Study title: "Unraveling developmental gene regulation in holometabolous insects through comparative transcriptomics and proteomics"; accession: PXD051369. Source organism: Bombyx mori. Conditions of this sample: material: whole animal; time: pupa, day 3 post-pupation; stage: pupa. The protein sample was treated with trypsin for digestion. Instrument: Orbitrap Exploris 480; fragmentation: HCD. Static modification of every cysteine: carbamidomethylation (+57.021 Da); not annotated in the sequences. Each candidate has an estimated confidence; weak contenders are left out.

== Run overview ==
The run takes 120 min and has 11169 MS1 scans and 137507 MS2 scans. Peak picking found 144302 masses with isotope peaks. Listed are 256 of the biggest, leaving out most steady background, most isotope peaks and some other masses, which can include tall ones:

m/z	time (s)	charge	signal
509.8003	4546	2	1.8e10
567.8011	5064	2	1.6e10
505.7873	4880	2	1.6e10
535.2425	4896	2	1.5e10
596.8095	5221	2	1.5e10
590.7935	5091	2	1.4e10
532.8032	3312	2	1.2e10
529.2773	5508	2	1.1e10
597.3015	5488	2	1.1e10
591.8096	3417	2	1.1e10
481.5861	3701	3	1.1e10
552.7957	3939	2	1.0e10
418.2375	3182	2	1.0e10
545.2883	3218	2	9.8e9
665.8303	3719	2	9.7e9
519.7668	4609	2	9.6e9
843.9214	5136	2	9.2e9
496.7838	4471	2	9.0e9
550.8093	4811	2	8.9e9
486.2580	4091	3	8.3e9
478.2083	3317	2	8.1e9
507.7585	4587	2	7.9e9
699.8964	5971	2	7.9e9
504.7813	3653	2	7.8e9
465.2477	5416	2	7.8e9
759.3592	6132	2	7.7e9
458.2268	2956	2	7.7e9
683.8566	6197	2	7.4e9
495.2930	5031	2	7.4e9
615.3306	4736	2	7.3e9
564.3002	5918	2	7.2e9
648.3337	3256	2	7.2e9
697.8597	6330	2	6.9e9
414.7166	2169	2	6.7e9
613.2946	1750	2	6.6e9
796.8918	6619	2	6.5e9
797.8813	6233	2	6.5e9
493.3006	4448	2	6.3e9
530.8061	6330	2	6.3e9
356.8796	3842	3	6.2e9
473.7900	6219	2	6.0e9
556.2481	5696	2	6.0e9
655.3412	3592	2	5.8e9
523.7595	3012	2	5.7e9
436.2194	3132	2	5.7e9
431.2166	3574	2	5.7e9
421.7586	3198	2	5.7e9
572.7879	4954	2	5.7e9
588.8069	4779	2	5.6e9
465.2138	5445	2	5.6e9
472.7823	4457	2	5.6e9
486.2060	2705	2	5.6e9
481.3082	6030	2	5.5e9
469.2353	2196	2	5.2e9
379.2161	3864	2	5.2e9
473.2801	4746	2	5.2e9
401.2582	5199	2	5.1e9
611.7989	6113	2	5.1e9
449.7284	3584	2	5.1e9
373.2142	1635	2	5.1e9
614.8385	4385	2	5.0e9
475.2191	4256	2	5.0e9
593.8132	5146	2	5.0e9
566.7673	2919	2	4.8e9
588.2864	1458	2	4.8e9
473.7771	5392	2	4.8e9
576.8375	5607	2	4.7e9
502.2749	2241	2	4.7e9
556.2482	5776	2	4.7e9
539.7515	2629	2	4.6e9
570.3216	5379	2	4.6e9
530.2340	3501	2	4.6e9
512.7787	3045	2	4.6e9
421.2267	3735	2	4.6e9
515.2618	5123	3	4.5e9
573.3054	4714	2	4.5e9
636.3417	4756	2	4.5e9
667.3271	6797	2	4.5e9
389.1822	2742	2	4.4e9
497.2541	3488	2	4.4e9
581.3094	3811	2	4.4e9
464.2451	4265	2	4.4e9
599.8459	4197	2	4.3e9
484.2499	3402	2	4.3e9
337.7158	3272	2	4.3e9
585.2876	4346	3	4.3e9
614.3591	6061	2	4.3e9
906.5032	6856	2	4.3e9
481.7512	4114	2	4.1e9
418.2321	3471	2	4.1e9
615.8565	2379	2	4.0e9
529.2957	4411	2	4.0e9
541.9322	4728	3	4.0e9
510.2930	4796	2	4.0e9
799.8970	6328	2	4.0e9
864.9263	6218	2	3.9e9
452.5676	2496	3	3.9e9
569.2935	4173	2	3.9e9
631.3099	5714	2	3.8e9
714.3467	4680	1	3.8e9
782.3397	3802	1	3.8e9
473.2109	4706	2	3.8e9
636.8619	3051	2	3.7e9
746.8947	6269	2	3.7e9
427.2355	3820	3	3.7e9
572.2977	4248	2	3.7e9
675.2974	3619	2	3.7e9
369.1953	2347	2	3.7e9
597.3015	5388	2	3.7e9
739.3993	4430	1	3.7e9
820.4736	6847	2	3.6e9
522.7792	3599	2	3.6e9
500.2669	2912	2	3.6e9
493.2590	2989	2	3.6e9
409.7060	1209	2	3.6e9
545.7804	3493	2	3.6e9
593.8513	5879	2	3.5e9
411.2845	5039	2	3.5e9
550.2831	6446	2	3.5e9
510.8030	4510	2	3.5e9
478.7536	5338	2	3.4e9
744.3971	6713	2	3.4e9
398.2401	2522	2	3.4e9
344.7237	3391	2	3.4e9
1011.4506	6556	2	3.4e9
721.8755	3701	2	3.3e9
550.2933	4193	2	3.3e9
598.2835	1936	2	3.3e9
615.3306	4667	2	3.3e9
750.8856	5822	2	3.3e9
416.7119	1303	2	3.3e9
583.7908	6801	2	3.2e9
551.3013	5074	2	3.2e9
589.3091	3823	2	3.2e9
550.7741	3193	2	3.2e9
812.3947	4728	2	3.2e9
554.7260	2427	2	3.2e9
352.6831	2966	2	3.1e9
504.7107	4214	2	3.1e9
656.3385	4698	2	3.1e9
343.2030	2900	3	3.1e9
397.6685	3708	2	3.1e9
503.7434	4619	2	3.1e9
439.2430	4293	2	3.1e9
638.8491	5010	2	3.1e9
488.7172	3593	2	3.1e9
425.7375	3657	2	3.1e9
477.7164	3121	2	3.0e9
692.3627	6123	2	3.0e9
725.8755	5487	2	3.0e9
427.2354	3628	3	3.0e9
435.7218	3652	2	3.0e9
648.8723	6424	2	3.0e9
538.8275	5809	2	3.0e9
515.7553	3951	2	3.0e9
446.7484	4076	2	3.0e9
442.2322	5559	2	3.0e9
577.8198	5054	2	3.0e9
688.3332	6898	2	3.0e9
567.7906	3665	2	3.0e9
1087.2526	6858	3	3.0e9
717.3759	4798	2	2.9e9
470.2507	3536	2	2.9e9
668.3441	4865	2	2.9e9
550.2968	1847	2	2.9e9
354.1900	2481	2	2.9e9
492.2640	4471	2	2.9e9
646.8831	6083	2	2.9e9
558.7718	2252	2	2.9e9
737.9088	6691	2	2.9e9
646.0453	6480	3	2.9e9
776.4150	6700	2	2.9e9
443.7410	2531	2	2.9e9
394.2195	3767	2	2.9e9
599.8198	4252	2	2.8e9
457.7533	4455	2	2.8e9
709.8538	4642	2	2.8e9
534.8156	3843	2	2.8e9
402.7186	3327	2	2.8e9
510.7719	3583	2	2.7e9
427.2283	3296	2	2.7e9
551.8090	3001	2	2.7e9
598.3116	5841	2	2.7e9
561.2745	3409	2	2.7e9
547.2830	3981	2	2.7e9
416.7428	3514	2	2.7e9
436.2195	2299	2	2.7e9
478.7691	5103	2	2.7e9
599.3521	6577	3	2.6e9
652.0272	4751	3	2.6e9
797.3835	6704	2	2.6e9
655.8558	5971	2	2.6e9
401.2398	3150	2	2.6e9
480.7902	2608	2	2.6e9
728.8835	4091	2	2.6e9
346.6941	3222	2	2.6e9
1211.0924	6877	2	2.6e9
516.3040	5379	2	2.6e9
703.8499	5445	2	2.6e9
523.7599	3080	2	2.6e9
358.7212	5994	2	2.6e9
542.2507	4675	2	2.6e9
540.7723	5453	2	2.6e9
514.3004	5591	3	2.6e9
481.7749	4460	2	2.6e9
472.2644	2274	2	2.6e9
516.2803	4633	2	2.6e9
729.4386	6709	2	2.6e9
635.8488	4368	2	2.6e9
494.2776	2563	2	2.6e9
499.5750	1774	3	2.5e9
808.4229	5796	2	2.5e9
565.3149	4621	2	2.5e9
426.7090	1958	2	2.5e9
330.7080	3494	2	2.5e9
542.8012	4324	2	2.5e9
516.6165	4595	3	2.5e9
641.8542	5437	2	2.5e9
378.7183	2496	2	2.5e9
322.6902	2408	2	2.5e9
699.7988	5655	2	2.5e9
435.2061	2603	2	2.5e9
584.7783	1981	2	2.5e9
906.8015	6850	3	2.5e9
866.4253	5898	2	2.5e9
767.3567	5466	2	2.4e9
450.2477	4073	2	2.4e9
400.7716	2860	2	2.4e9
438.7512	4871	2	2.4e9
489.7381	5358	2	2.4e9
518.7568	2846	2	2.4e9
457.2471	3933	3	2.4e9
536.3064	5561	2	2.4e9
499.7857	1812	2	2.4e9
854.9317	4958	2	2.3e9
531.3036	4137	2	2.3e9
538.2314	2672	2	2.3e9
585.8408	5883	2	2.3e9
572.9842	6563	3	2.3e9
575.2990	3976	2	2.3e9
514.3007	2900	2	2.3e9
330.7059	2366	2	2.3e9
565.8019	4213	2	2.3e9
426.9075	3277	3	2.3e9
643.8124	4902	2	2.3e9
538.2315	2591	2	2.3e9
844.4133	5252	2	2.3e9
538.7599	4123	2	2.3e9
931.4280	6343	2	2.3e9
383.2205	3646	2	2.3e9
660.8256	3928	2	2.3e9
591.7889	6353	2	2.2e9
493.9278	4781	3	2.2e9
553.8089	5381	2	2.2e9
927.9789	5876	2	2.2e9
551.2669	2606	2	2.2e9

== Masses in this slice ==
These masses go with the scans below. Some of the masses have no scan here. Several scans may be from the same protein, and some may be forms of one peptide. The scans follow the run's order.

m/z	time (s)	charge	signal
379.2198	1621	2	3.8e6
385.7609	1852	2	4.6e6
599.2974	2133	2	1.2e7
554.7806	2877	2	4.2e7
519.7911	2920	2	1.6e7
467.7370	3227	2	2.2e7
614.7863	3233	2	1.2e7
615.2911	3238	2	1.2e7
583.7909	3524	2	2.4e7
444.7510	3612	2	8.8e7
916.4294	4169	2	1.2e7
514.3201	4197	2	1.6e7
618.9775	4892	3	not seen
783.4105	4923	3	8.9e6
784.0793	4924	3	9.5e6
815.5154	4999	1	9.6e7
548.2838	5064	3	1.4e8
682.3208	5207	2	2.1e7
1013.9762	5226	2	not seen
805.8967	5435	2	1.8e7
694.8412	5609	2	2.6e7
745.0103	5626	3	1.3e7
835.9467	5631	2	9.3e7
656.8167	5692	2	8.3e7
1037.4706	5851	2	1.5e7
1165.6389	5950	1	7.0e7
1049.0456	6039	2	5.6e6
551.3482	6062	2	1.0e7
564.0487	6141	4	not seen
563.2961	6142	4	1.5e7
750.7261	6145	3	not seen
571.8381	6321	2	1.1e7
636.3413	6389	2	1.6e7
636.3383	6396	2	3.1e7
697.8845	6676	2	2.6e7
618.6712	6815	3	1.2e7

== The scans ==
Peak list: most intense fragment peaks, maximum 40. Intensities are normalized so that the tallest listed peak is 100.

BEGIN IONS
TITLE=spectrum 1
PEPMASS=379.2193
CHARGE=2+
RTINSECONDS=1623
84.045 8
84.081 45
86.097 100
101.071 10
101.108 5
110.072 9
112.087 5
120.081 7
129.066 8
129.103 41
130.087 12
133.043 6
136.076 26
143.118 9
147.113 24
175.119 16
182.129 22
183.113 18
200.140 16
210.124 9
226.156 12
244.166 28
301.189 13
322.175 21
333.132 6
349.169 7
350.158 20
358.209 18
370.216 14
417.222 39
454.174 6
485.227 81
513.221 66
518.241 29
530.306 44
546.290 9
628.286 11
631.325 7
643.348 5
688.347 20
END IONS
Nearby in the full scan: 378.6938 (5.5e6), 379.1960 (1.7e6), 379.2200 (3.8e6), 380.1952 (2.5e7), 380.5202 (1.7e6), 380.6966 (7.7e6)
Putative IDs: {"QVLGANR": "95%"}
From: Luciferin 4-monooxygenase (A0A8R2ARZ8)
Identified fragments: {"y1": 175.119, "y4": 417.222, "y5": 530.306, "b2-H2O": 210.124, "a1": 101.071, "a2": 200.140, "prec-H2O++": 370.216, "Imm-Q-NH3": 84.045, "Imm-L/I": 86.097, "Imm-R-NH3": 112.087}

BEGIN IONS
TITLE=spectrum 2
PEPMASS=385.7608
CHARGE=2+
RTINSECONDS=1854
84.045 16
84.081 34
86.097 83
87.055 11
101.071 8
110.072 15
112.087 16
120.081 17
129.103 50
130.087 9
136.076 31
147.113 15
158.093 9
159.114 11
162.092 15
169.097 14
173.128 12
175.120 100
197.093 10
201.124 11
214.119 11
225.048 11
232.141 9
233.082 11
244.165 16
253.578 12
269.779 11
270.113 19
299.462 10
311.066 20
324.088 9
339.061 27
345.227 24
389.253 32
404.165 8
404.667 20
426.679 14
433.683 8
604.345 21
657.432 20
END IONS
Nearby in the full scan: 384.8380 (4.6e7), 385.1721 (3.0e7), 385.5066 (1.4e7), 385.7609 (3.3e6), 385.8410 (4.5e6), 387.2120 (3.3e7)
Putative IDs: {"LSVVKPK": "95%"}
From: Luciferin 4-monooxygenase (A0A8R2ARZ8)
Identified fragments: {"y1": 147.113, "y2": 244.165, "y6": 657.432, "b2": 201.124, "y1-H2O": 129.103, "y1-NH3": 130.087, "a2": 173.128, "Imm-K-NH3": 84.081, "Imm-L/I": 86.097}

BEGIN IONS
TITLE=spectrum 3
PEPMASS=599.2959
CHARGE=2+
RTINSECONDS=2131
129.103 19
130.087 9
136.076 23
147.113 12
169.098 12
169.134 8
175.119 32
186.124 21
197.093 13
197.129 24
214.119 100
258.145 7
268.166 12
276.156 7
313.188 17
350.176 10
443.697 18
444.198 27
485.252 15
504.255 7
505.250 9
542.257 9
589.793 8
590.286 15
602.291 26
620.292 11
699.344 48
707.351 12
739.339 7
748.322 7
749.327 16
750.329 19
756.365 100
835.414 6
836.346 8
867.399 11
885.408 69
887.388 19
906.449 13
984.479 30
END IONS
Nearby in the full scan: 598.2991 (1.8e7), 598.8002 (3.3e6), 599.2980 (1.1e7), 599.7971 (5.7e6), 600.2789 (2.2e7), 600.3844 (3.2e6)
Putative IDs: {"VNVEGPPSNER": "99%"}
From: Alpha-N-acetylgalactosaminidase (BmNag31, A0A830R3H4)
Identified fragments: {"y1": 175.119, "y5": 602.291, "y6": 699.344, "y6++": 350.176, "y7": 756.365, "y8": 885.408, "y9": 984.479, "b2": 214.119, "b3": 313.188, "y7-NH3": 739.339, "y8-H2O": 867.399, "b2-NH3": 197.093, "a2": 186.124}

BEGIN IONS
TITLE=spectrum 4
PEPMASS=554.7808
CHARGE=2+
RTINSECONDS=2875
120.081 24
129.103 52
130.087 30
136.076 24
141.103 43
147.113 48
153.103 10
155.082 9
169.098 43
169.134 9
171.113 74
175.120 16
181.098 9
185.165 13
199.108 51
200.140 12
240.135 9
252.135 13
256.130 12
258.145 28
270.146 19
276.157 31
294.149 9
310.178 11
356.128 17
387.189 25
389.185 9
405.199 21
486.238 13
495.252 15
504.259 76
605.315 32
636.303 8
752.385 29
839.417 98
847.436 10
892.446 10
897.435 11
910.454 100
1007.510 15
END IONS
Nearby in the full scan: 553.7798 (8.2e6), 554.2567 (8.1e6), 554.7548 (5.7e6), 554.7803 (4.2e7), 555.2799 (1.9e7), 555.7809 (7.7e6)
Putative IDs: {"TPASFTVEEK": "99%"}
From: Alpha-N-acetylgalactosaminidase (BmNag31, A0A830R3H4)
Identified fragments: {"y1": 147.113, "y2": 276.157, "y3": 405.199, "y5": 605.315, "y6": 752.385, "y7": 839.417, "y8": 910.454, "y9": 1007.510, "b2": 199.108, "b3": 270.146, "y1-H2O": 129.103, "y1-NH3": 130.087, "y2-H2O": 258.145, "y3-H2O": 387.189, "y8-H2O": 892.446, "y9-H2O++": 495.252, "b2-H2O": 181.098, "b3-H2O": 252.135, "b5-H2O": 486.238, "a2": 171.113, "PA-CO internal": 141.103, "PA internal": 169.098, "PAS internal": 256.130, "Imm-F": 120.081}

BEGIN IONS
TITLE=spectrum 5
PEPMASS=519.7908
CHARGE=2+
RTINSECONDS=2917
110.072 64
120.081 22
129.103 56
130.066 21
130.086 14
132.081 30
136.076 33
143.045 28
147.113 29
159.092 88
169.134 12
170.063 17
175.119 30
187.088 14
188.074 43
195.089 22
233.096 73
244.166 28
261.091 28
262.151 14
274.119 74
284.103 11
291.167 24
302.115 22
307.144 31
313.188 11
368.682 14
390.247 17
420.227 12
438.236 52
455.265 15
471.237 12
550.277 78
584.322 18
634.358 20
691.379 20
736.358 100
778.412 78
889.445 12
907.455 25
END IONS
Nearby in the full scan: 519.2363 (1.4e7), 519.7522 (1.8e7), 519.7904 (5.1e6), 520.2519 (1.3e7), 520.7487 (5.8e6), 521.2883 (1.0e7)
Putative IDs: {"HGIYLPNPK": "99%"}
From: Alpha-N-acetylgalactosaminidase (BmNag31, A0A830R3H4)
Identified fragments: {"y1": 147.113, "y2": 244.166, "y4": 455.265, "b2": 195.089, "b4": 471.237, "b5": 584.322, "y1-H2O": 129.103, "y1-NH3": 130.086, "y4-NH3": 438.236, "Imm-H": 110.072, "Imm-Y": 136.076}
Probably mixed in: MESGPVFGSK, charge 2, m/z 519.75; its peaks: b2 261.091, y3 291.167, y6 634.358, y7 691.379, y8 778.412, y9 907.455

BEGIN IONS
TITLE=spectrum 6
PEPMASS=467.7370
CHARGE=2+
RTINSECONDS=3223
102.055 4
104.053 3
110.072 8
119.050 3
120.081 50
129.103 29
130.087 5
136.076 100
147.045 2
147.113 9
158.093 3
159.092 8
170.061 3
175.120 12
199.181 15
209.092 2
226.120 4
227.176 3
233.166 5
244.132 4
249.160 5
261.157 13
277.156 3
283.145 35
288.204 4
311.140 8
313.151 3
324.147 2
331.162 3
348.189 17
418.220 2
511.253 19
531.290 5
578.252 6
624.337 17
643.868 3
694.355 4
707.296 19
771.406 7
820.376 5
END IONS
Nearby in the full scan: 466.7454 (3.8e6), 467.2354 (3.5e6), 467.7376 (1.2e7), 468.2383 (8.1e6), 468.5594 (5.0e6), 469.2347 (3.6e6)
Putative IDs: {"YFIYSNK": "99%"}
From: Luciferin 4-monooxygenase (A0A8R2ARZ8)
Identified fragments: {"y1": 147.113, "y2": 261.157, "y3": 348.189, "y4": 511.253, "y5": 624.337, "y6": 771.406, "b2": 311.140, "y1-H2O": 129.103, "y1-NH3": 130.087, "y2-NH3": 244.132, "y3-NH3": 331.162, "a2": 283.145, "IY-CO internal": 249.160, "IY internal": 277.156, "Imm-F": 120.081, "Imm-Y": 136.076}

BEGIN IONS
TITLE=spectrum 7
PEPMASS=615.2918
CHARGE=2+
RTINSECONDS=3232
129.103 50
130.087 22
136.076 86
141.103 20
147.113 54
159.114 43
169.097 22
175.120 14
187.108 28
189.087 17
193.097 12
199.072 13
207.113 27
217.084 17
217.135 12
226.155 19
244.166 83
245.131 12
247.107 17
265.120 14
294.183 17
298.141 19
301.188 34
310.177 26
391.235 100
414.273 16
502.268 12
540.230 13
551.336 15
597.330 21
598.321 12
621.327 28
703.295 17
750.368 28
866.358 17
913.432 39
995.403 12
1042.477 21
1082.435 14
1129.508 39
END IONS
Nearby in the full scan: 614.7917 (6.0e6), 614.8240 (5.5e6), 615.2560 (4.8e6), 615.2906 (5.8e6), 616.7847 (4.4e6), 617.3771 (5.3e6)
Putative IDs: {"VSEYETEPFK with an M+1 precursor": "99%"}
From: Alpha-N-acetylgalactosaminidase (BmNag31, A0A830R3H4)
Identified fragments: {"y1": 147.113, "y2": 294.183, "y3": 391.235, "y5": 621.327, "y6": 750.368, "y7": 913.432, "y8": 1042.477, "y9": 1129.508, "b2": 187.108, "y1-H2O": 129.103, "y1-NH3": 130.087, "y4-H2O": 502.268, "b2-H2O": 169.097, "b3-H2O": 298.141, "a2": 159.114, "SE-CO internal": 189.087, "SE-H2O internal": 199.072, "SE internal": 217.084, "PF-CO internal": 217.135, "PF internal": 245.131, "Imm-Y": 136.076}

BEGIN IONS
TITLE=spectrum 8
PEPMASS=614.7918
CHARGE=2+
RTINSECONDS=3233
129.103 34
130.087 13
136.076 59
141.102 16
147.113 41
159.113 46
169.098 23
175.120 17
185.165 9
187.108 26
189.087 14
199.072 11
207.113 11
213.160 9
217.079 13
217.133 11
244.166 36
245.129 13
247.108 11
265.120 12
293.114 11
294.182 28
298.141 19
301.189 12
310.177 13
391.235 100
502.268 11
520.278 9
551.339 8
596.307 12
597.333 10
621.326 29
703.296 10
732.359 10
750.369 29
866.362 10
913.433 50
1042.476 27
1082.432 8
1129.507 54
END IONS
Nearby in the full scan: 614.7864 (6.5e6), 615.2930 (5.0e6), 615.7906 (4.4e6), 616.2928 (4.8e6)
Putative IDs: {"VSEYETEPFK": "99%"}
From: Alpha-N-acetylgalactosaminidase (BmNag31, A0A830R3H4)
Identified fragments: {"y1": 147.113, "y2": 294.182, "y3": 391.235, "y4": 520.278, "y5": 621.326, "y6": 750.369, "y7": 913.433, "y8": 1042.476, "y9": 1129.507, "b2": 187.108, "y1-H2O": 129.103, "y1-NH3": 130.087, "y4-H2O": 502.268, "y6-H2O": 732.359, "b2-H2O": 169.098, "b3-H2O": 298.141, "a2": 159.113, "PF-CO internal": 217.133, "PF internal": 245.129, "EY-CO internal": 265.120, "EY internal": 293.114, "Imm-Y": 136.076}

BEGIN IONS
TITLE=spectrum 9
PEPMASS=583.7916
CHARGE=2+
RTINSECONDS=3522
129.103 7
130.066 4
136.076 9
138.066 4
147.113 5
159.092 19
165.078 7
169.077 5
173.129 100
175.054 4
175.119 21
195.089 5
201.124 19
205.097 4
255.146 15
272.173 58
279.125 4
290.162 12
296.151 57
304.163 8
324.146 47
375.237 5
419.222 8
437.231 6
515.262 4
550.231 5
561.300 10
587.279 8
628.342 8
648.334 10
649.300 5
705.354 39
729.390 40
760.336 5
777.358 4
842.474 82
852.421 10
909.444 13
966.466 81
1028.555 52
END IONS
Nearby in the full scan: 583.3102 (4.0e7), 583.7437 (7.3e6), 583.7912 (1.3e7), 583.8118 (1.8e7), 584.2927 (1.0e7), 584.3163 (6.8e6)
Putative IDs: {"SIGGFGSGESIR": "90%"}
From: Alpha-N-acetylgalactosaminidase (BmNag31, A0A830R3H4)
Identified fragments: {"y1": 175.119, "y3": 375.237, "y5": 561.300, "y6": 648.334, "y7": 705.354, "y8": 852.421, "y9": 909.444, "y10": 966.466, "b2": 201.124, "a2": 173.129}
Probably mixed in: HWITINEPR, charge 2, m/z 583.31; its peaks: y2 272.173, b2 324.146, b3 437.231, y5 628.342, y6 729.390, y7 842.474, y8 1028.555

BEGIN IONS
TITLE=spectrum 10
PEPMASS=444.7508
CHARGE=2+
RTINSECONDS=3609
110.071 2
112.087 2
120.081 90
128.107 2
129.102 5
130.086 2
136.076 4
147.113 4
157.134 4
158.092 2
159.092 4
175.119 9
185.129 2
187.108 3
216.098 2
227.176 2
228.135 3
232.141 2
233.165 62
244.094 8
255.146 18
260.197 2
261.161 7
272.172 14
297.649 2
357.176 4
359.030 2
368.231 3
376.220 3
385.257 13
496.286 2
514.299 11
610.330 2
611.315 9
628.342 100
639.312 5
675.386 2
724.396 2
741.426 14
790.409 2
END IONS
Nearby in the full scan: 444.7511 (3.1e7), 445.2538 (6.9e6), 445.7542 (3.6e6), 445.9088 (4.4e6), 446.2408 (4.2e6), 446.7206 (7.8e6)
Putative IDs: {"FINELPR": "99%"}
From: Luciferin 4-monooxygenase (A0A8R2ARZ8)
Identified fragments: {"y1": 175.119, "y2": 272.172, "y3": 385.257, "y4": 514.299, "y5": 628.342, "y6": 741.426, "b2": 261.161, "y1-NH3": 158.092, "y2-NH3": 255.146, "y3-NH3": 368.231, "y4-H2O": 496.286, "y5-H2O": 610.330, "y5-NH3": 611.315, "y6-NH3": 724.396, "a2": 233.165, "NE-CO internal": 216.098, "IN internal": 228.135, "NE internal": 244.094, "INE internal": 357.176, "Imm-R-NH3": 112.087, "Imm-F": 120.081}

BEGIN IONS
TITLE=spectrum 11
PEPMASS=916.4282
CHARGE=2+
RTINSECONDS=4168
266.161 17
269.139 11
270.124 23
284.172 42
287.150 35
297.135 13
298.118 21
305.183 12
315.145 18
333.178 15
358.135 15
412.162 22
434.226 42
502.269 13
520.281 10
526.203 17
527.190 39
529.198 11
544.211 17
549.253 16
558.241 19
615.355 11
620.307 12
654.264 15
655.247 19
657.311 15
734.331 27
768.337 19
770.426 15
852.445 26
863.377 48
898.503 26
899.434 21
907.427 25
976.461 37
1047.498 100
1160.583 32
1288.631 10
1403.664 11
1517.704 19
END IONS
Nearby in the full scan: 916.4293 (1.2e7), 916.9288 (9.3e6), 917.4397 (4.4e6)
Putative IDs: {"QWNDQIAIENADTGEK": "99%"}
From: Luciferin 4-monooxygenase (A0A8R2ARZ8)
Identified fragments: {"y3": 333.178, "y4": 434.226, "y5": 549.253, "y7": 734.331, "y8": 863.377, "y9": 976.461, "y10": 1047.498, "y11": 1160.583, "y12": 1288.631, "y13": 1403.664, "y14": 1517.704, "b2": 315.145, "b4": 544.211, "b2-H2O": 297.135, "b2-NH3": 298.118, "b3-NH3": 412.162, "b4-H2O": 526.203, "b4-NH3": 527.190, "b5-H2O": 654.264, "b5-NH3": 655.247, "b6-NH3": 768.337, "a2": 287.150, "prec-H2O++": 907.427, "NDQ internal": 358.135}

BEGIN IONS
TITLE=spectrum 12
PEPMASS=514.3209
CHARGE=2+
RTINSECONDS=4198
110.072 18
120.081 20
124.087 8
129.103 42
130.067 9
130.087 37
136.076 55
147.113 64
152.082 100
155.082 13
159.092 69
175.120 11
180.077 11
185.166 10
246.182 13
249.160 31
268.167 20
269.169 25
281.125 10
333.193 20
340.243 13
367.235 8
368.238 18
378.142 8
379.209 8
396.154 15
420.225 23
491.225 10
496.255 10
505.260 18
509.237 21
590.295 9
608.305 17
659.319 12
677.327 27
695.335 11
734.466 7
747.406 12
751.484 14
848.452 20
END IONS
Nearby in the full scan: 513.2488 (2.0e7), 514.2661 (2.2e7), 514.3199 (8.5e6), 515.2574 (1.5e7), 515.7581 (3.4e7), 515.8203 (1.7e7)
Putative IDs: {"YIQIHILK": "90%"}
From: Alpha-N-acetylgalactosaminidase (BmNag31, A0A830R3H4)
Identified fragments: {"y1": 147.113, "y6": 751.484, "y1-H2O": 129.103, "y1-NH3": 130.087, "y6-NH3": 734.466, "a2": 249.160, "QIH internal": 379.209, "Imm-H": 110.072, "Imm-Y": 136.076}

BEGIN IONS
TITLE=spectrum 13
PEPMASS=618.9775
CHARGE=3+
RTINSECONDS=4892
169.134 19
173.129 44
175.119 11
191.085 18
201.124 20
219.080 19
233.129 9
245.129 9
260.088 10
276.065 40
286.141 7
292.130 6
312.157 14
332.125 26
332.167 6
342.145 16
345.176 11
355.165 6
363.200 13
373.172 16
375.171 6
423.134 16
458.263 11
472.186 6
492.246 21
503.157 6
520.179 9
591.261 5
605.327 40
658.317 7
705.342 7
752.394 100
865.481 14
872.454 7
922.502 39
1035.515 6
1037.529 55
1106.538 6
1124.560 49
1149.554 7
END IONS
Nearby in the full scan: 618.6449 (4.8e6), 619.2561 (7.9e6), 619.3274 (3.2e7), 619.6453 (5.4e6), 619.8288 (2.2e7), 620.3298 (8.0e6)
Putative IDs: {"SMLLPYNYTIGHESTK with an M+1 precursor": "90%"}
From: Alpha-N-acetylgalactosaminidase (BmNag31, A0A830R3H4)
Identified fragments: {"y6": 658.317, "y8": 872.454, "y9": 1035.515, "y10": 1149.554, "y12++": 705.342, "b2": 219.080, "b3": 332.167, "a2": 191.085}

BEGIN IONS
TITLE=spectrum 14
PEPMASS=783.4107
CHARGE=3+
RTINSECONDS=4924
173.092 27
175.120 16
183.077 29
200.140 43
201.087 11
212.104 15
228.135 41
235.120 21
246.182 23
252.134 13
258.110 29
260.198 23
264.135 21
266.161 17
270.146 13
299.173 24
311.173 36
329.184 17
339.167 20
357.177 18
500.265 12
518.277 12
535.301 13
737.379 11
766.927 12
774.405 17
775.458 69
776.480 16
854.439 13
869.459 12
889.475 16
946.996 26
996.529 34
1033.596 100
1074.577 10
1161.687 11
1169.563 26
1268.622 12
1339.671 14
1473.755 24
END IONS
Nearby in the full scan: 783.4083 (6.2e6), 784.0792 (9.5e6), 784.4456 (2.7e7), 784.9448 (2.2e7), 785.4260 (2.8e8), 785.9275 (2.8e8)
Putative IDs: {"EAGVVGKPHPEDDELPTAFIVK": "90%"}
From: Luciferin 4-monooxygenase (A0A8R2ARZ8)
Identified fragments: {"y2": 246.182, "y13": 1473.755, "y13++": 737.379, "y15++": 854.439, "y17++": 946.996, "y18++": 996.529, "y20++": 1074.577, "b2": 201.087, "b3": 258.110, "b4": 357.177, "b2-H2O": 183.077, "b4-H2O": 339.167, "a2": 173.092, "a4": 329.184, "AGV internal": 228.135, "PTA-H2O internal": 252.134, "PTA internal": 270.146}

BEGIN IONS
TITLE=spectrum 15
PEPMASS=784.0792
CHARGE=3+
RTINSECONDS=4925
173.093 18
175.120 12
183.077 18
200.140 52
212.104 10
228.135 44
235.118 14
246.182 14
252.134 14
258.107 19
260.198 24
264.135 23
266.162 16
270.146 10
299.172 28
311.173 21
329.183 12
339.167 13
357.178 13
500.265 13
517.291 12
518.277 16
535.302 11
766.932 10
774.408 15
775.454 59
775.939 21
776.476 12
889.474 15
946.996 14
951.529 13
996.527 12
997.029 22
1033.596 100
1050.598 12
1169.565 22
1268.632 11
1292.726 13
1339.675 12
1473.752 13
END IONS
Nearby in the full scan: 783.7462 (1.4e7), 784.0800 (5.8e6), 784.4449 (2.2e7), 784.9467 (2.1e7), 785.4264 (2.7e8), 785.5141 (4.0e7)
Putative IDs: {"EAGVVGKPHPEDDELPTAFIVK with an M+2 precursor": "60%"}
From: Luciferin 4-monooxygenase (A0A8R2ARZ8), if the peptide is right
Identified fragments: {"y2": 246.182, "y13": 1473.752, "y17++": 946.996, "y18++": 996.527, "b3": 258.107, "b4": 357.178, "b2-H2O": 183.077, "b4-H2O": 339.167, "a2": 173.093, "a4": 329.183, "y18++ M+1": 997.029}

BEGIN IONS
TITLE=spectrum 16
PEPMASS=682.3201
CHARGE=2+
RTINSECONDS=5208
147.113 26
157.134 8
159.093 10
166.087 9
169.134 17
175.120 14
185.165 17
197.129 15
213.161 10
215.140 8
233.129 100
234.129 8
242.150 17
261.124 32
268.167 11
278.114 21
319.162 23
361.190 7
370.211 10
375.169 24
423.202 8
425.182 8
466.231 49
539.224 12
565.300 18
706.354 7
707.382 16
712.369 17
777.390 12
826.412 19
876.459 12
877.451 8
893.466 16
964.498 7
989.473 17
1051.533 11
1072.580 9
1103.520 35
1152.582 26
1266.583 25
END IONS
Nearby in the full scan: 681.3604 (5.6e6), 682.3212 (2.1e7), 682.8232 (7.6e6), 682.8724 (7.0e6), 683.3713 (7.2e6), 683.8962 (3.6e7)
Putative IDs: {"PYNYNFVFGDK": "99%"}
From: Luciferin 4-monooxygenase (A0A8R2ARZ8)
Identified fragments: {"y1": 147.113, "y3": 319.162, "y4": 466.231, "y5": 565.300, "y6": 712.369, "y7": 826.412, "y8": 989.473, "y9": 1103.520, "y10": 1266.583, "b2": 261.124, "b3": 375.169, "a2": 233.129, "YN internal": 278.114, "NFV internal": 361.190, "YNF internal": 425.182, "NYNF internal": 539.224}
Probably mixed in: LVTSAWYQLGAR, charge 2, m/z 682.87; its peaks: y1 175.120, b2 213.161, y6 707.382, y7 893.466, y8 964.498, y9 1051.533, y10 1152.582

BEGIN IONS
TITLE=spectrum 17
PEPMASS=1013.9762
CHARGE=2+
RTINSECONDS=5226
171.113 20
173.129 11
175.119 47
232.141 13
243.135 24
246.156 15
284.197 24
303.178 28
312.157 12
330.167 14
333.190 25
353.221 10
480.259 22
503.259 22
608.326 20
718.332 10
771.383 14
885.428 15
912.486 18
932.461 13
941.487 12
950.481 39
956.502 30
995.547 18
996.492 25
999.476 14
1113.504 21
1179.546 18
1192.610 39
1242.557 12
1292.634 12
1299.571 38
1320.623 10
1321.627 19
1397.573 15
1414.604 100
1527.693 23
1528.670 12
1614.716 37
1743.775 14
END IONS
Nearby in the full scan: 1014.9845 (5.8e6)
Putative IDs: {"GILESLN[Deamidated]GENNNYQFSAR": "99%"}
From: Alpha-N-acetylgalactosaminidase (BmNag31, A0A830R3H4)
Identified fragments: {"y1": 175.119, "y2": 246.156, "y3": 333.190, "y4": 480.259, "y5": 608.326, "y6": 771.383, "y7": 885.428, "y8": 999.476, "y9": 1113.504, "y10": 1242.557, "y11": 1299.571, "y12": 1414.604, "y13": 1527.693, "y14": 1614.716, "y15": 1743.775, "b2": 171.113, "b3": 284.197, "y12-NH3": 1397.573, "LE internal": 243.135, "LES-H2O internal": 312.157, "LES internal": 330.167}

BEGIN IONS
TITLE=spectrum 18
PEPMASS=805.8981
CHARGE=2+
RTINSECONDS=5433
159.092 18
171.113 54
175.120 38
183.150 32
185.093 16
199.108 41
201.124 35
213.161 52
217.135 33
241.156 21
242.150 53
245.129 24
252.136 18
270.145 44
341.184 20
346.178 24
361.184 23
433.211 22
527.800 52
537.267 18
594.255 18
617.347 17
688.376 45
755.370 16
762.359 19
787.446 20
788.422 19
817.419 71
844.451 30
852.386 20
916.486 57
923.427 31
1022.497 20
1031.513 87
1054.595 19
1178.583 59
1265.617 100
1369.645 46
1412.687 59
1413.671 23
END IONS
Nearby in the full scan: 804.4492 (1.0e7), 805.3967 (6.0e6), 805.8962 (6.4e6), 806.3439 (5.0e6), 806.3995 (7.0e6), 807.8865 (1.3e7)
Putative IDs: {"TPFSFDVEATNINR": "99%"}
From: Alpha-N-acetylgalactosaminidase (BmNag31, A0A830R3H4)
Identified fragments: {"y1": 175.120, "y5": 617.347, "y6": 688.376, "y7": 817.419, "y8": 916.486, "y9": 1031.513, "y10": 1178.583, "y11": 1265.617, "y12": 1412.687, "y13++": 755.370, "b2": 199.108, "b3": 346.178, "b4": 433.211, "b8": 923.427, "a2": 171.113, "PF-CO internal": 217.135, "PF internal": 245.129, "PFSFD internal": 594.255}

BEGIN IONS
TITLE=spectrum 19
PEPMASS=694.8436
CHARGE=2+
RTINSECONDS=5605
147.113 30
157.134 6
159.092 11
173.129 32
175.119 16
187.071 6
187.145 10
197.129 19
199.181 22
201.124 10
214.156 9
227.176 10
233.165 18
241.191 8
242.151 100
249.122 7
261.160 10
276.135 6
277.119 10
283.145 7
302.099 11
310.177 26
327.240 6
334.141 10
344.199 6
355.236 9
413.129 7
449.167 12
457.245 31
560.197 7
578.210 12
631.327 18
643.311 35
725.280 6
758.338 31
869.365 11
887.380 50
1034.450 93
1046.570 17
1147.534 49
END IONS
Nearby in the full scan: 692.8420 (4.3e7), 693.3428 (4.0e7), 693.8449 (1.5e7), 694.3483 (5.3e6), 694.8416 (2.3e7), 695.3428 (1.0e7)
Putative IDs: {"GAILFEDGEFYK": "99%"}
From: Alpha-N-acetylgalactosaminidase (BmNag31, A0A830R3H4)
Identified fragments: {"y1": 147.113, "y2": 310.177, "y3": 457.245, "y5": 643.311, "y6": 758.338, "y7": 887.380, "y8": 1034.450, "y9": 1147.534, "b3": 242.151, "b4": 355.236, "y7-H2O": 869.365, "a3": 214.156, "a4": 327.240, "GE internal": 187.071, "IL-CO internal": 199.181, "IL internal": 227.176, "LF-CO internal": 233.165, "FE-CO internal": 249.122, "LF internal": 261.160, "FE internal": 277.119, "EDG internal": 302.099, "GEF internal": 334.141, "FEDG internal": 449.167}

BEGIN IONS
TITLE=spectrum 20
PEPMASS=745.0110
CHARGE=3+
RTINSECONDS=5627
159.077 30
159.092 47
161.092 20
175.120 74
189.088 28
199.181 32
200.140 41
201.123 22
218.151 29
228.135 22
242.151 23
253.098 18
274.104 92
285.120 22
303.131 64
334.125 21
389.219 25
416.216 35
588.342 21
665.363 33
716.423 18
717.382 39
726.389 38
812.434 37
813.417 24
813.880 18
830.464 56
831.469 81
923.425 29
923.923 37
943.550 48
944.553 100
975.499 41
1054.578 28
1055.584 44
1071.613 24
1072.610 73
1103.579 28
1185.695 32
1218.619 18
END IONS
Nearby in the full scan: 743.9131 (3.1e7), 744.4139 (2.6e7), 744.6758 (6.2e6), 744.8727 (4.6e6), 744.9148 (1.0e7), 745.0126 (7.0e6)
Putative IDs: {"TGDLGYYDEDKYFYIVDR with an M+1 precursor": "99%"}
From: Luciferin 4-monooxygenase (A0A8R2ARZ8)
Identified fragments: {"y1": 175.120, "y3": 389.219, "y5": 665.363, "y6": 812.434, "y7": 975.499, "y9": 1218.619, "y14++": 923.425, "b2": 159.077, "b3": 274.104, "y14++ M+1": 923.923}

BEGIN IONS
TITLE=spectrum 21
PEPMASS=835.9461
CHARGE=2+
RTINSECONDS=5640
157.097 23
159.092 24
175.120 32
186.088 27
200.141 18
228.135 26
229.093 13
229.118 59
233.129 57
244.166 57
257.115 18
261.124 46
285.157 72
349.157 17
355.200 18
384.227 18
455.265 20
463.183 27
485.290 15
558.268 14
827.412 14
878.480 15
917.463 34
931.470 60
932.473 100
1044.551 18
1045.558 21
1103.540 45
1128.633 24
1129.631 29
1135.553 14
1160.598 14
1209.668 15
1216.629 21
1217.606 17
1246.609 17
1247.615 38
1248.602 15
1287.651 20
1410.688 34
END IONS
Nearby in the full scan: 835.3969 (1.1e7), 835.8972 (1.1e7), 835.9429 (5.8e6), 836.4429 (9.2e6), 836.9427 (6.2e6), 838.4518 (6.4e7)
Putative IDs: {"GVQVALWTESNLEPK": "99%"}
From: Alpha-N-acetylgalactosaminidase (BmNag31, A0A830R3H4)
Identified fragments: {"y2": 244.166, "y8": 917.463, "y9": 1103.540, "y10": 1216.629, "y11": 1287.651, "b2": 157.097, "b3": 285.157, "b4": 384.227, "b5": 455.265, "y3-H2O": 355.200, "b13-NH3": 1410.688, "Imm-W": 159.092}

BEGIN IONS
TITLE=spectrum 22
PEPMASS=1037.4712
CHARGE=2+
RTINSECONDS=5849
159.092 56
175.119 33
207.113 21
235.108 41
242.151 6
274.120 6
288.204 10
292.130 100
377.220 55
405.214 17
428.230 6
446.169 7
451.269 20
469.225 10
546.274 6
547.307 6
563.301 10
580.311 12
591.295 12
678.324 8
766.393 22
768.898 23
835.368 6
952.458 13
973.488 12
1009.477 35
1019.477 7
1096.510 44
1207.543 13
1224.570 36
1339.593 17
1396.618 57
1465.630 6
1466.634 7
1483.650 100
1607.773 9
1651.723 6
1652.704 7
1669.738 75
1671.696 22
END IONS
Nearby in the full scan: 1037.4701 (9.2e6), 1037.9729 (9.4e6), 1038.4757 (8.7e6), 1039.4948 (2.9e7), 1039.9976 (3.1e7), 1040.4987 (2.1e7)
Putative IDs: {"YAGIWSGDQSGGEWEYIR": "99%"}
From: Alpha-N-acetylgalactosaminidase (BmNag31, A0A830R3H4)
Identified fragments: {"y1": 175.119, "y2": 288.204, "y3": 451.269, "y4": 580.311, "y5": 766.393, "y7": 952.458, "y8": 1009.477, "y9": 1096.510, "y10": 1224.570, "y11": 1339.593, "y12": 1396.618, "y13": 1483.650, "y14": 1669.738, "y14++": 835.368, "b2": 235.108, "b3": 292.130, "b4": 405.214, "b5": 591.295, "b6": 678.324, "y10-NH3": 1207.543, "y13-H2O": 1465.630, "y13-NH3": 1466.634, "y14-H2O": 1651.723, "y14-NH3": 1652.704, "b3-H2O": 274.120, "a2": 207.113, "a4": 377.220, "a5": 563.301, "AGI internal": 242.151, "AGIW internal": 428.230, "WSGD internal": 446.169, "Imm-W": 159.092}

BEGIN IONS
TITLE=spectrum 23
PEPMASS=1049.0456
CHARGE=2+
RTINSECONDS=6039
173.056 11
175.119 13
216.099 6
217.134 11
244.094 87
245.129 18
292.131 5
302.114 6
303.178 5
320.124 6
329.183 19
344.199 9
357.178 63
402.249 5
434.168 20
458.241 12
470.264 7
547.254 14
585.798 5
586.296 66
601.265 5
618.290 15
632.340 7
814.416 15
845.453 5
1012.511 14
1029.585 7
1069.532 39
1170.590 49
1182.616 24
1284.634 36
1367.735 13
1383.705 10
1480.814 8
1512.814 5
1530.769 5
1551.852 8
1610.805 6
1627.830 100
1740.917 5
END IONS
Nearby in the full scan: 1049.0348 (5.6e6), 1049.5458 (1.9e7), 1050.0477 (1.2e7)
Putative IDs: {"DGAIIPFVNPNNNVTEVQR": "99%"}
From: Alpha-N-acetylgalactosaminidase (BmNag31, A0A830R3H4)
Identified fragments: {"y1": 175.119, "y2": 303.178, "y3": 402.249, "y5": 632.340, "y7": 845.453, "y10": 1170.590, "y10++": 585.798, "y11": 1284.634, "y12": 1383.705, "y13": 1530.769, "y14": 1627.830, "y14++": 814.416, "y15": 1740.917, "b2": 173.056, "b3": 244.094, "b4": 357.178, "b5": 470.264, "y14-NH3": 1610.805, "a3": 216.099, "a4": 329.183, "PF-CO internal": 217.134, "PF internal": 245.129, "PFV internal": 344.199, "PFVN internal": 458.241}

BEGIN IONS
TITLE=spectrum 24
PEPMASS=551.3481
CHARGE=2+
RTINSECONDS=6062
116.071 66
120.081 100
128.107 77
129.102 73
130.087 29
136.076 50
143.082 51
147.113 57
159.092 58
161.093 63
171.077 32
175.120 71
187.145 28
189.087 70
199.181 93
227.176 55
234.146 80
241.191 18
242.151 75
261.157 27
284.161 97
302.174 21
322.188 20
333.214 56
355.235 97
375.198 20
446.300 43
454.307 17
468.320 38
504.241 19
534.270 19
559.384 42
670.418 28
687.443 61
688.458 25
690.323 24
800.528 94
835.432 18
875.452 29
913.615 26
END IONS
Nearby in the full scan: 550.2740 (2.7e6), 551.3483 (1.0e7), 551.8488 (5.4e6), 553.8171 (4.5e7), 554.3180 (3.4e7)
Putative IDs: {"STILQIIVSK": "99%"}
From: Alpha-N-acetylgalactosaminidase (BmNag31, A0A830R3H4)
Identified fragments: {"y1": 147.113, "y2": 234.146, "y3": 333.214, "y4": 446.300, "y5": 559.384, "y6": 687.443, "y7": 800.528, "y8": 913.615, "b2": 189.087, "b3": 302.174, "y1-H2O": 129.102, "y1-NH3": 130.087, "y6-NH3": 670.418, "b2-H2O": 171.077, "b3-H2O": 284.161, "a2": 161.093, "IL-CO internal": 199.181, "IL internal": 227.176, "LQ internal": 242.151, "ILQ internal": 355.235, "QIIV internal": 454.307, "ILQI internal": 468.320}

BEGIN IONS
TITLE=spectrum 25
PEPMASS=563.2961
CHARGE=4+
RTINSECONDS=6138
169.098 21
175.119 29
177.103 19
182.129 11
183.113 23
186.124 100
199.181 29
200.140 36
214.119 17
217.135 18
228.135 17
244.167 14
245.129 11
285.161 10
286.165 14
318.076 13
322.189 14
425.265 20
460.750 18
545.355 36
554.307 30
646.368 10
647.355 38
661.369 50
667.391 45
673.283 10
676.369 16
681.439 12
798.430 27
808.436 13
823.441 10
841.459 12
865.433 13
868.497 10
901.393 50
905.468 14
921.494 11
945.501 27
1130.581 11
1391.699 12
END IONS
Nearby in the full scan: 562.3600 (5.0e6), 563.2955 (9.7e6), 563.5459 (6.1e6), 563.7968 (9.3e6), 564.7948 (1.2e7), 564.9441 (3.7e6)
Putative IDs: {"NVQVPAHLNFGQFMLEHIR": "99%"}
From: Luciferin 4-monooxygenase (A0A8R2ARZ8)
Identified fragments: {"y1": 175.119, "y3": 425.265, "y4": 554.307, "y5": 667.391, "y6": 798.430, "y7": 945.501, "y9": 1130.581, "y11": 1391.699, "y15++": 905.468, "b2": 214.119, "a2": 186.124, "AHL internal": 322.189}

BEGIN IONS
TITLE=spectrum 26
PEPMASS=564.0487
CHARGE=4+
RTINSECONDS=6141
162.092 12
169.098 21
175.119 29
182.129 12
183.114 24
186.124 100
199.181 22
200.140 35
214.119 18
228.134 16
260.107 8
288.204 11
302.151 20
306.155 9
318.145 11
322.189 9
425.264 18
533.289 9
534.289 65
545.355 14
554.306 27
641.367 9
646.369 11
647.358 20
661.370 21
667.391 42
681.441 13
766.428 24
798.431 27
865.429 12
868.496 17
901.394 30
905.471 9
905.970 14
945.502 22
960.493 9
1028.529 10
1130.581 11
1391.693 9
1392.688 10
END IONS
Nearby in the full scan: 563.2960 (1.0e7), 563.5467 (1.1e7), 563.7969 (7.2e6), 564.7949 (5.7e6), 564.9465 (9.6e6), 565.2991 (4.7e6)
Putative IDs: {"NVQVPAHLNFGQFMLEHIR with an M+3 precursor": "98%"}
From: Luciferin 4-monooxygenase (A0A8R2ARZ8)
Identified fragments: {"y1": 175.119, "y2": 288.204, "y3": 425.264, "y4": 554.306, "y5": 667.391, "y6": 798.431, "y7": 945.502, "y9": 1130.581, "y11": 1391.693, "y15++": 905.471, "b2": 214.119, "a2": 186.124, "PAH internal": 306.155, "AHL internal": 322.189, "y15++ M+1": 905.970, "y11 M+1": 1392.688}

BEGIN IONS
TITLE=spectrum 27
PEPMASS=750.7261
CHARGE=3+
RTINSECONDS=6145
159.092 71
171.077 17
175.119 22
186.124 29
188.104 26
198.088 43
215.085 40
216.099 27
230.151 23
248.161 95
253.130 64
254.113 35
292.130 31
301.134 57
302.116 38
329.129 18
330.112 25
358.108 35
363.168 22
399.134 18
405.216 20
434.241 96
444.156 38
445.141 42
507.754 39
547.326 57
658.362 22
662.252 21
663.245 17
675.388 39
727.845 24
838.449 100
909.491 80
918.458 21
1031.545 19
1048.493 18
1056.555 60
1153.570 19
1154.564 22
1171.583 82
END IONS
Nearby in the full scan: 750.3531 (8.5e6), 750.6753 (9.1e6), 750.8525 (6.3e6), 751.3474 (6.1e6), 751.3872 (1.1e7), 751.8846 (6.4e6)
Putative IDs: {"NVQVPAHLNFGQFMLEHIR": "60%"}
From: Luciferin 4-monooxygenase (A0A8R2ARZ8), if the peptide is right
Identified fragments: {"y1": 175.119, "a2": 186.124}

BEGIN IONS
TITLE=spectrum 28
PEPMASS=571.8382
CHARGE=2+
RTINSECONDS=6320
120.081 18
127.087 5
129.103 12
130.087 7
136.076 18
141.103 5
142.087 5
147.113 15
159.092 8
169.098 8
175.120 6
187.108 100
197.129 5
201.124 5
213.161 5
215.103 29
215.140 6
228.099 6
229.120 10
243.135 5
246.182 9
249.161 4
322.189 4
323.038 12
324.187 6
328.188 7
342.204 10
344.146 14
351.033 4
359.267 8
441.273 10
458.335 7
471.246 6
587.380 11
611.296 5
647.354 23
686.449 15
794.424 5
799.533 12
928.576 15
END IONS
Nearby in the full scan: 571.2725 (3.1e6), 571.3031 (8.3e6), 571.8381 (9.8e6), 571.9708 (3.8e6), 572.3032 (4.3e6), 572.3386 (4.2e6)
Putative IDs: {"DVELVEVLVK": "99%"}
From: Alpha-N-acetylgalactosaminidase (BmNag31, A0A830R3H4)
Identified fragments: {"y1": 147.113, "y2": 246.182, "y3": 359.267, "y4": 458.335, "y5": 587.380, "y6": 686.449, "y7": 799.533, "y8": 928.576, "b2": 215.103, "b3": 344.146, "y1-H2O": 129.103, "y1-NH3": 130.087, "a2": 187.108, "VE-CO internal": 201.124, "LV internal": 213.161, "EL-CO internal": 215.140, "VE internal": 229.120, "EL internal": 243.135, "VEV internal": 328.188, "VEL internal": 342.204, "VELV internal": 441.273, "ELVE internal": 471.246}

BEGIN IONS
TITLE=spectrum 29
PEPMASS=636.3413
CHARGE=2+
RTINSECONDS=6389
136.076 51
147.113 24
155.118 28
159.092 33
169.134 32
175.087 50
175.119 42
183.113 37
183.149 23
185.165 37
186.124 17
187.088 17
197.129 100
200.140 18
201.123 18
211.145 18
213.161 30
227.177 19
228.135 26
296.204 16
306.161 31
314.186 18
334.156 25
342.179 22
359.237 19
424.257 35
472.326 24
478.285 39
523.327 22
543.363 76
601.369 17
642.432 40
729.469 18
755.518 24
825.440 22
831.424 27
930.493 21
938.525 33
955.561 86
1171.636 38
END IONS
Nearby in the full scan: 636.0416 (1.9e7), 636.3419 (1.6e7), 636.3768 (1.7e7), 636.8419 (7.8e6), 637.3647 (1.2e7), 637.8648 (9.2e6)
Putative IDs: {"FWLTYSDVLK": "90%"}
From: Luciferin 4-monooxygenase (A0A8R2ARZ8)
Identified fragments: {"y1": 147.113, "y7": 825.440, "y8": 938.525, "b2": 334.156, "a2": 306.161, "Imm-Y": 136.076, "Imm-W": 159.092}
Probably mixed in: GKLPIINNDGELVALIAR, charge 3, m/z 636.04; its peaks: y1 175.119, b2 186.124, y4 472.326, y5 543.363, y6 642.432, y7 755.518

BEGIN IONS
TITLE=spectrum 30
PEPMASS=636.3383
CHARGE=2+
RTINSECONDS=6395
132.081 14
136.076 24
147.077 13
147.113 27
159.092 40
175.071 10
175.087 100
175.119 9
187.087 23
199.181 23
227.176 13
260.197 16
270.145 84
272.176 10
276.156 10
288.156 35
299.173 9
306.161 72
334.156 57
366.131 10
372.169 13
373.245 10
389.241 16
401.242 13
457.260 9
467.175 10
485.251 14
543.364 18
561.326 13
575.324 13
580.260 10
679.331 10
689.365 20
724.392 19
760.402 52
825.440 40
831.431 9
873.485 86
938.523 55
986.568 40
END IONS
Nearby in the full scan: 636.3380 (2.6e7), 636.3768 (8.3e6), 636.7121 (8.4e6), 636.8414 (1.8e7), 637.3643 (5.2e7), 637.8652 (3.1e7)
The same precursor as scan 29 and at about the same time. The peaks in common include that scan's b2, y1, y7 and y8.
Putative IDs: {"FWLTYSDVLK": "99%"}
From: Luciferin 4-monooxygenase (A0A8R2ARZ8)
Identified fragments: {"y1": 147.113, "y2": 260.197, "y5": 561.326, "y6": 724.392, "y7": 825.440, "y8": 938.523, "b2": 334.156, "a2": 306.161, "YSD internal": 366.131, "TYSD internal": 467.175, "Imm-Y": 136.076, "Imm-W": 159.092}

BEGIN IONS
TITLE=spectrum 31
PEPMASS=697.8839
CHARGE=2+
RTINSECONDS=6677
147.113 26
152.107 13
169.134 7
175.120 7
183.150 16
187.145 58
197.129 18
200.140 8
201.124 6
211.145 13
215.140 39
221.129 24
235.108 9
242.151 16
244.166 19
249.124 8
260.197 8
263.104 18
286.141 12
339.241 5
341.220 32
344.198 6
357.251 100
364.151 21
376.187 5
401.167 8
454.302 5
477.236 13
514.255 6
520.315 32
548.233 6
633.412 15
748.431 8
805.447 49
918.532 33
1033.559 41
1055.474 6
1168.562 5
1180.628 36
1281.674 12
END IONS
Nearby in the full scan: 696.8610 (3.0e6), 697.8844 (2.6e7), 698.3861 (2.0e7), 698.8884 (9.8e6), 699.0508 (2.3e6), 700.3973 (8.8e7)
Putative IDs: {"LTFDLGDIYPIK": "99%"}
From: Alpha-N-acetylgalactosaminidase (BmNag31, A0A830R3H4)
Identified fragments: {"y1": 147.113, "y2": 260.197, "y3": 357.251, "y4": 520.315, "y6": 748.431, "y7": 805.447, "y8": 918.532, "y9": 1033.559, "y10": 1180.628, "y11": 1281.674, "b2": 215.140, "b4": 477.236, "y3-H2O": 339.241, "b2-H2O": 197.129, "b3-H2O": 344.198, "a2": 187.145, "PI-CO internal": 183.150, "PI internal": 211.145, "TF-CO internal": 221.129, "FD-CO internal": 235.108, "TF internal": 249.124, "FD internal": 263.104, "DLG internal": 286.141, "TFD internal": 364.151, "FDL internal": 376.187, "DLGD internal": 401.167}

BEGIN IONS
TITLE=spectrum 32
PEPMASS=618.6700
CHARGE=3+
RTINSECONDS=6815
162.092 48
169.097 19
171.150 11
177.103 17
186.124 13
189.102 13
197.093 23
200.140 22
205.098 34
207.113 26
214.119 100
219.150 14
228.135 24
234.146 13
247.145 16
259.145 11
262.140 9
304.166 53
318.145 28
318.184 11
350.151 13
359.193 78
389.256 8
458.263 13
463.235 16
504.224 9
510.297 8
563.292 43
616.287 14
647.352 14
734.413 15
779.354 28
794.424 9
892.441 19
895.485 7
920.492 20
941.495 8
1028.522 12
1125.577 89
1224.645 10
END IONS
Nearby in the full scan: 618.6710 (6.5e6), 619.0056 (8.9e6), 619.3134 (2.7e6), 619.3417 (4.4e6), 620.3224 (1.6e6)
Putative IDs: {"VNIGFVVPSFFHYISK": "99%"}
From: Luciferin 4-monooxygenase (A0A8R2ARZ8)
Identified fragments: {"y2": 234.146, "y4": 510.297, "y5": 647.352, "y6": 794.424, "y7": 941.495, "y8": 1028.522, "y9": 1125.577, "y9++": 563.292, "y10": 1224.645, "b2": 214.119, "b2-NH3": 197.093, "a2": 186.124, "GFV internal": 304.166, "IGF internal": 318.184, "PSFFH internal": 616.287, "PSFFHY internal": 779.354}

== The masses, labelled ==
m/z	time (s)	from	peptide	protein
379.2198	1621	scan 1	QVLGANR	Luciferin 4-monooxygenase (A0A8R2ARZ8)
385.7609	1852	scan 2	LSVVKPK	Luciferin 4-monooxygenase (A0A8R2ARZ8)
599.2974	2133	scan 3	VNVEGPPSNER	BmNag31
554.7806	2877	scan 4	TPASFTVEEK	BmNag31
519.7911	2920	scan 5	HGIYLPNPK	BmNag31
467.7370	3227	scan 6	YFIYSNK	Luciferin 4-monooxygenase (A0A8R2ARZ8)
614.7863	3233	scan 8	VSEYETEPFK	BmNag31
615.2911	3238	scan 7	VSEYETEPFK with an M+1 precursor	BmNag31
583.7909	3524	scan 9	SIGGFGSGESIR	BmNag31
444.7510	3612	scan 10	FINELPR	Luciferin 4-monooxygenase (A0A8R2ARZ8)
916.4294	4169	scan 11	QWNDQIAIENADTGEK	Luciferin 4-monooxygenase (A0A8R2ARZ8)
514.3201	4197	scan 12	YIQIHILK	BmNag31
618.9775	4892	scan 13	SMLLPYNYTIGHESTK with an M+1 precursor	BmNag31
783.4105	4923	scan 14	EAGVVGKPHPEDDELPTAFIVK	Luciferin 4-monooxygenase (A0A8R2ARZ8)
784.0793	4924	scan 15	EAGVVGKPHPEDDELPTAFIVK with an M+2 precursor (uncertain)	Luciferin 4-monooxygenase (A0A8R2ARZ8), if the peptide is right
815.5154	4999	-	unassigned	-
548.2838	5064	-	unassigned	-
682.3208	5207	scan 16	PYNYNFVFGDK	Luciferin 4-monooxygenase (A0A8R2ARZ8)
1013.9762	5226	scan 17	GILESLN[Deamidated]GENNNYQFSAR	BmNag31
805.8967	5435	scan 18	TPFSFDVEATNINR	BmNag31
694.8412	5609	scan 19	GAILFEDGEFYK	BmNag31
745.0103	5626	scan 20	TGDLGYYDEDKYFYIVDR with an M+1 precursor	Luciferin 4-monooxygenase (A0A8R2ARZ8)
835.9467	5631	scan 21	GVQVALWTESNLEPK	BmNag31
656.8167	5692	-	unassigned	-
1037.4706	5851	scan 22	YAGIWSGDQSGGEWEYIR	BmNag31
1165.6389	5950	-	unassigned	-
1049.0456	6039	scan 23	DGAIIPFVNPNNNVTEVQR	BmNag31
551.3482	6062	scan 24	STILQIIVSK	BmNag31
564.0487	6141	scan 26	NVQVPAHLNFGQFMLEHIR with an M+3 precursor	Luciferin 4-monooxygenase (A0A8R2ARZ8)
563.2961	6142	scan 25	NVQVPAHLNFGQFMLEHIR	Luciferin 4-monooxygenase (A0A8R2ARZ8)
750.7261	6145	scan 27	NVQVPAHLNFGQFMLEHIR (uncertain)	Luciferin 4-monooxygenase (A0A8R2ARZ8), if the peptide is right
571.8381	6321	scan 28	DVELVEVLVK	BmNag31
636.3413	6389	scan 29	FWLTYSDVLK	Luciferin 4-monooxygenase (A0A8R2ARZ8)
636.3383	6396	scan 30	FWLTYSDVLK	Luciferin 4-monooxygenase (A0A8R2ARZ8)
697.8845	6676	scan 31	LTFDLGDIYPIK	BmNag31
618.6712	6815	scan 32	VNIGFVVPSFFHYISK	Luciferin 4-monooxygenase (A0A8R2ARZ8)

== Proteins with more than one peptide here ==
- Scans 1, 2, 6, 10, 11, 14, 16, 20, 25, 26, 29, 30 and 32: 11 peptides of Luciferin 4-monooxygenase (A0A8R2ARZ8). These scans cover residues 2-47, 115-138, 268-283, 368-374, 406-423, 452-473 and 504-510 of its 529 residues. Scans 15 and 27 may belong here too.
- Scans 3, 4, 5, 7, 8, 9, 12, 13, 17, 18, 19, 21, 22, 23, 24, 28 and 31: 16 peptides of Alpha-N-acetylgalactosaminidase (BmNag31, A0A830R3H4). These scans cover residues 73-82, 276-287, 299-316, 366-380, 453-470, 528-541, 548-563, 615-623, 657-675, 712-722, 744-763, 850-859, 987-998 and 1054-1073 of its 1076 residues.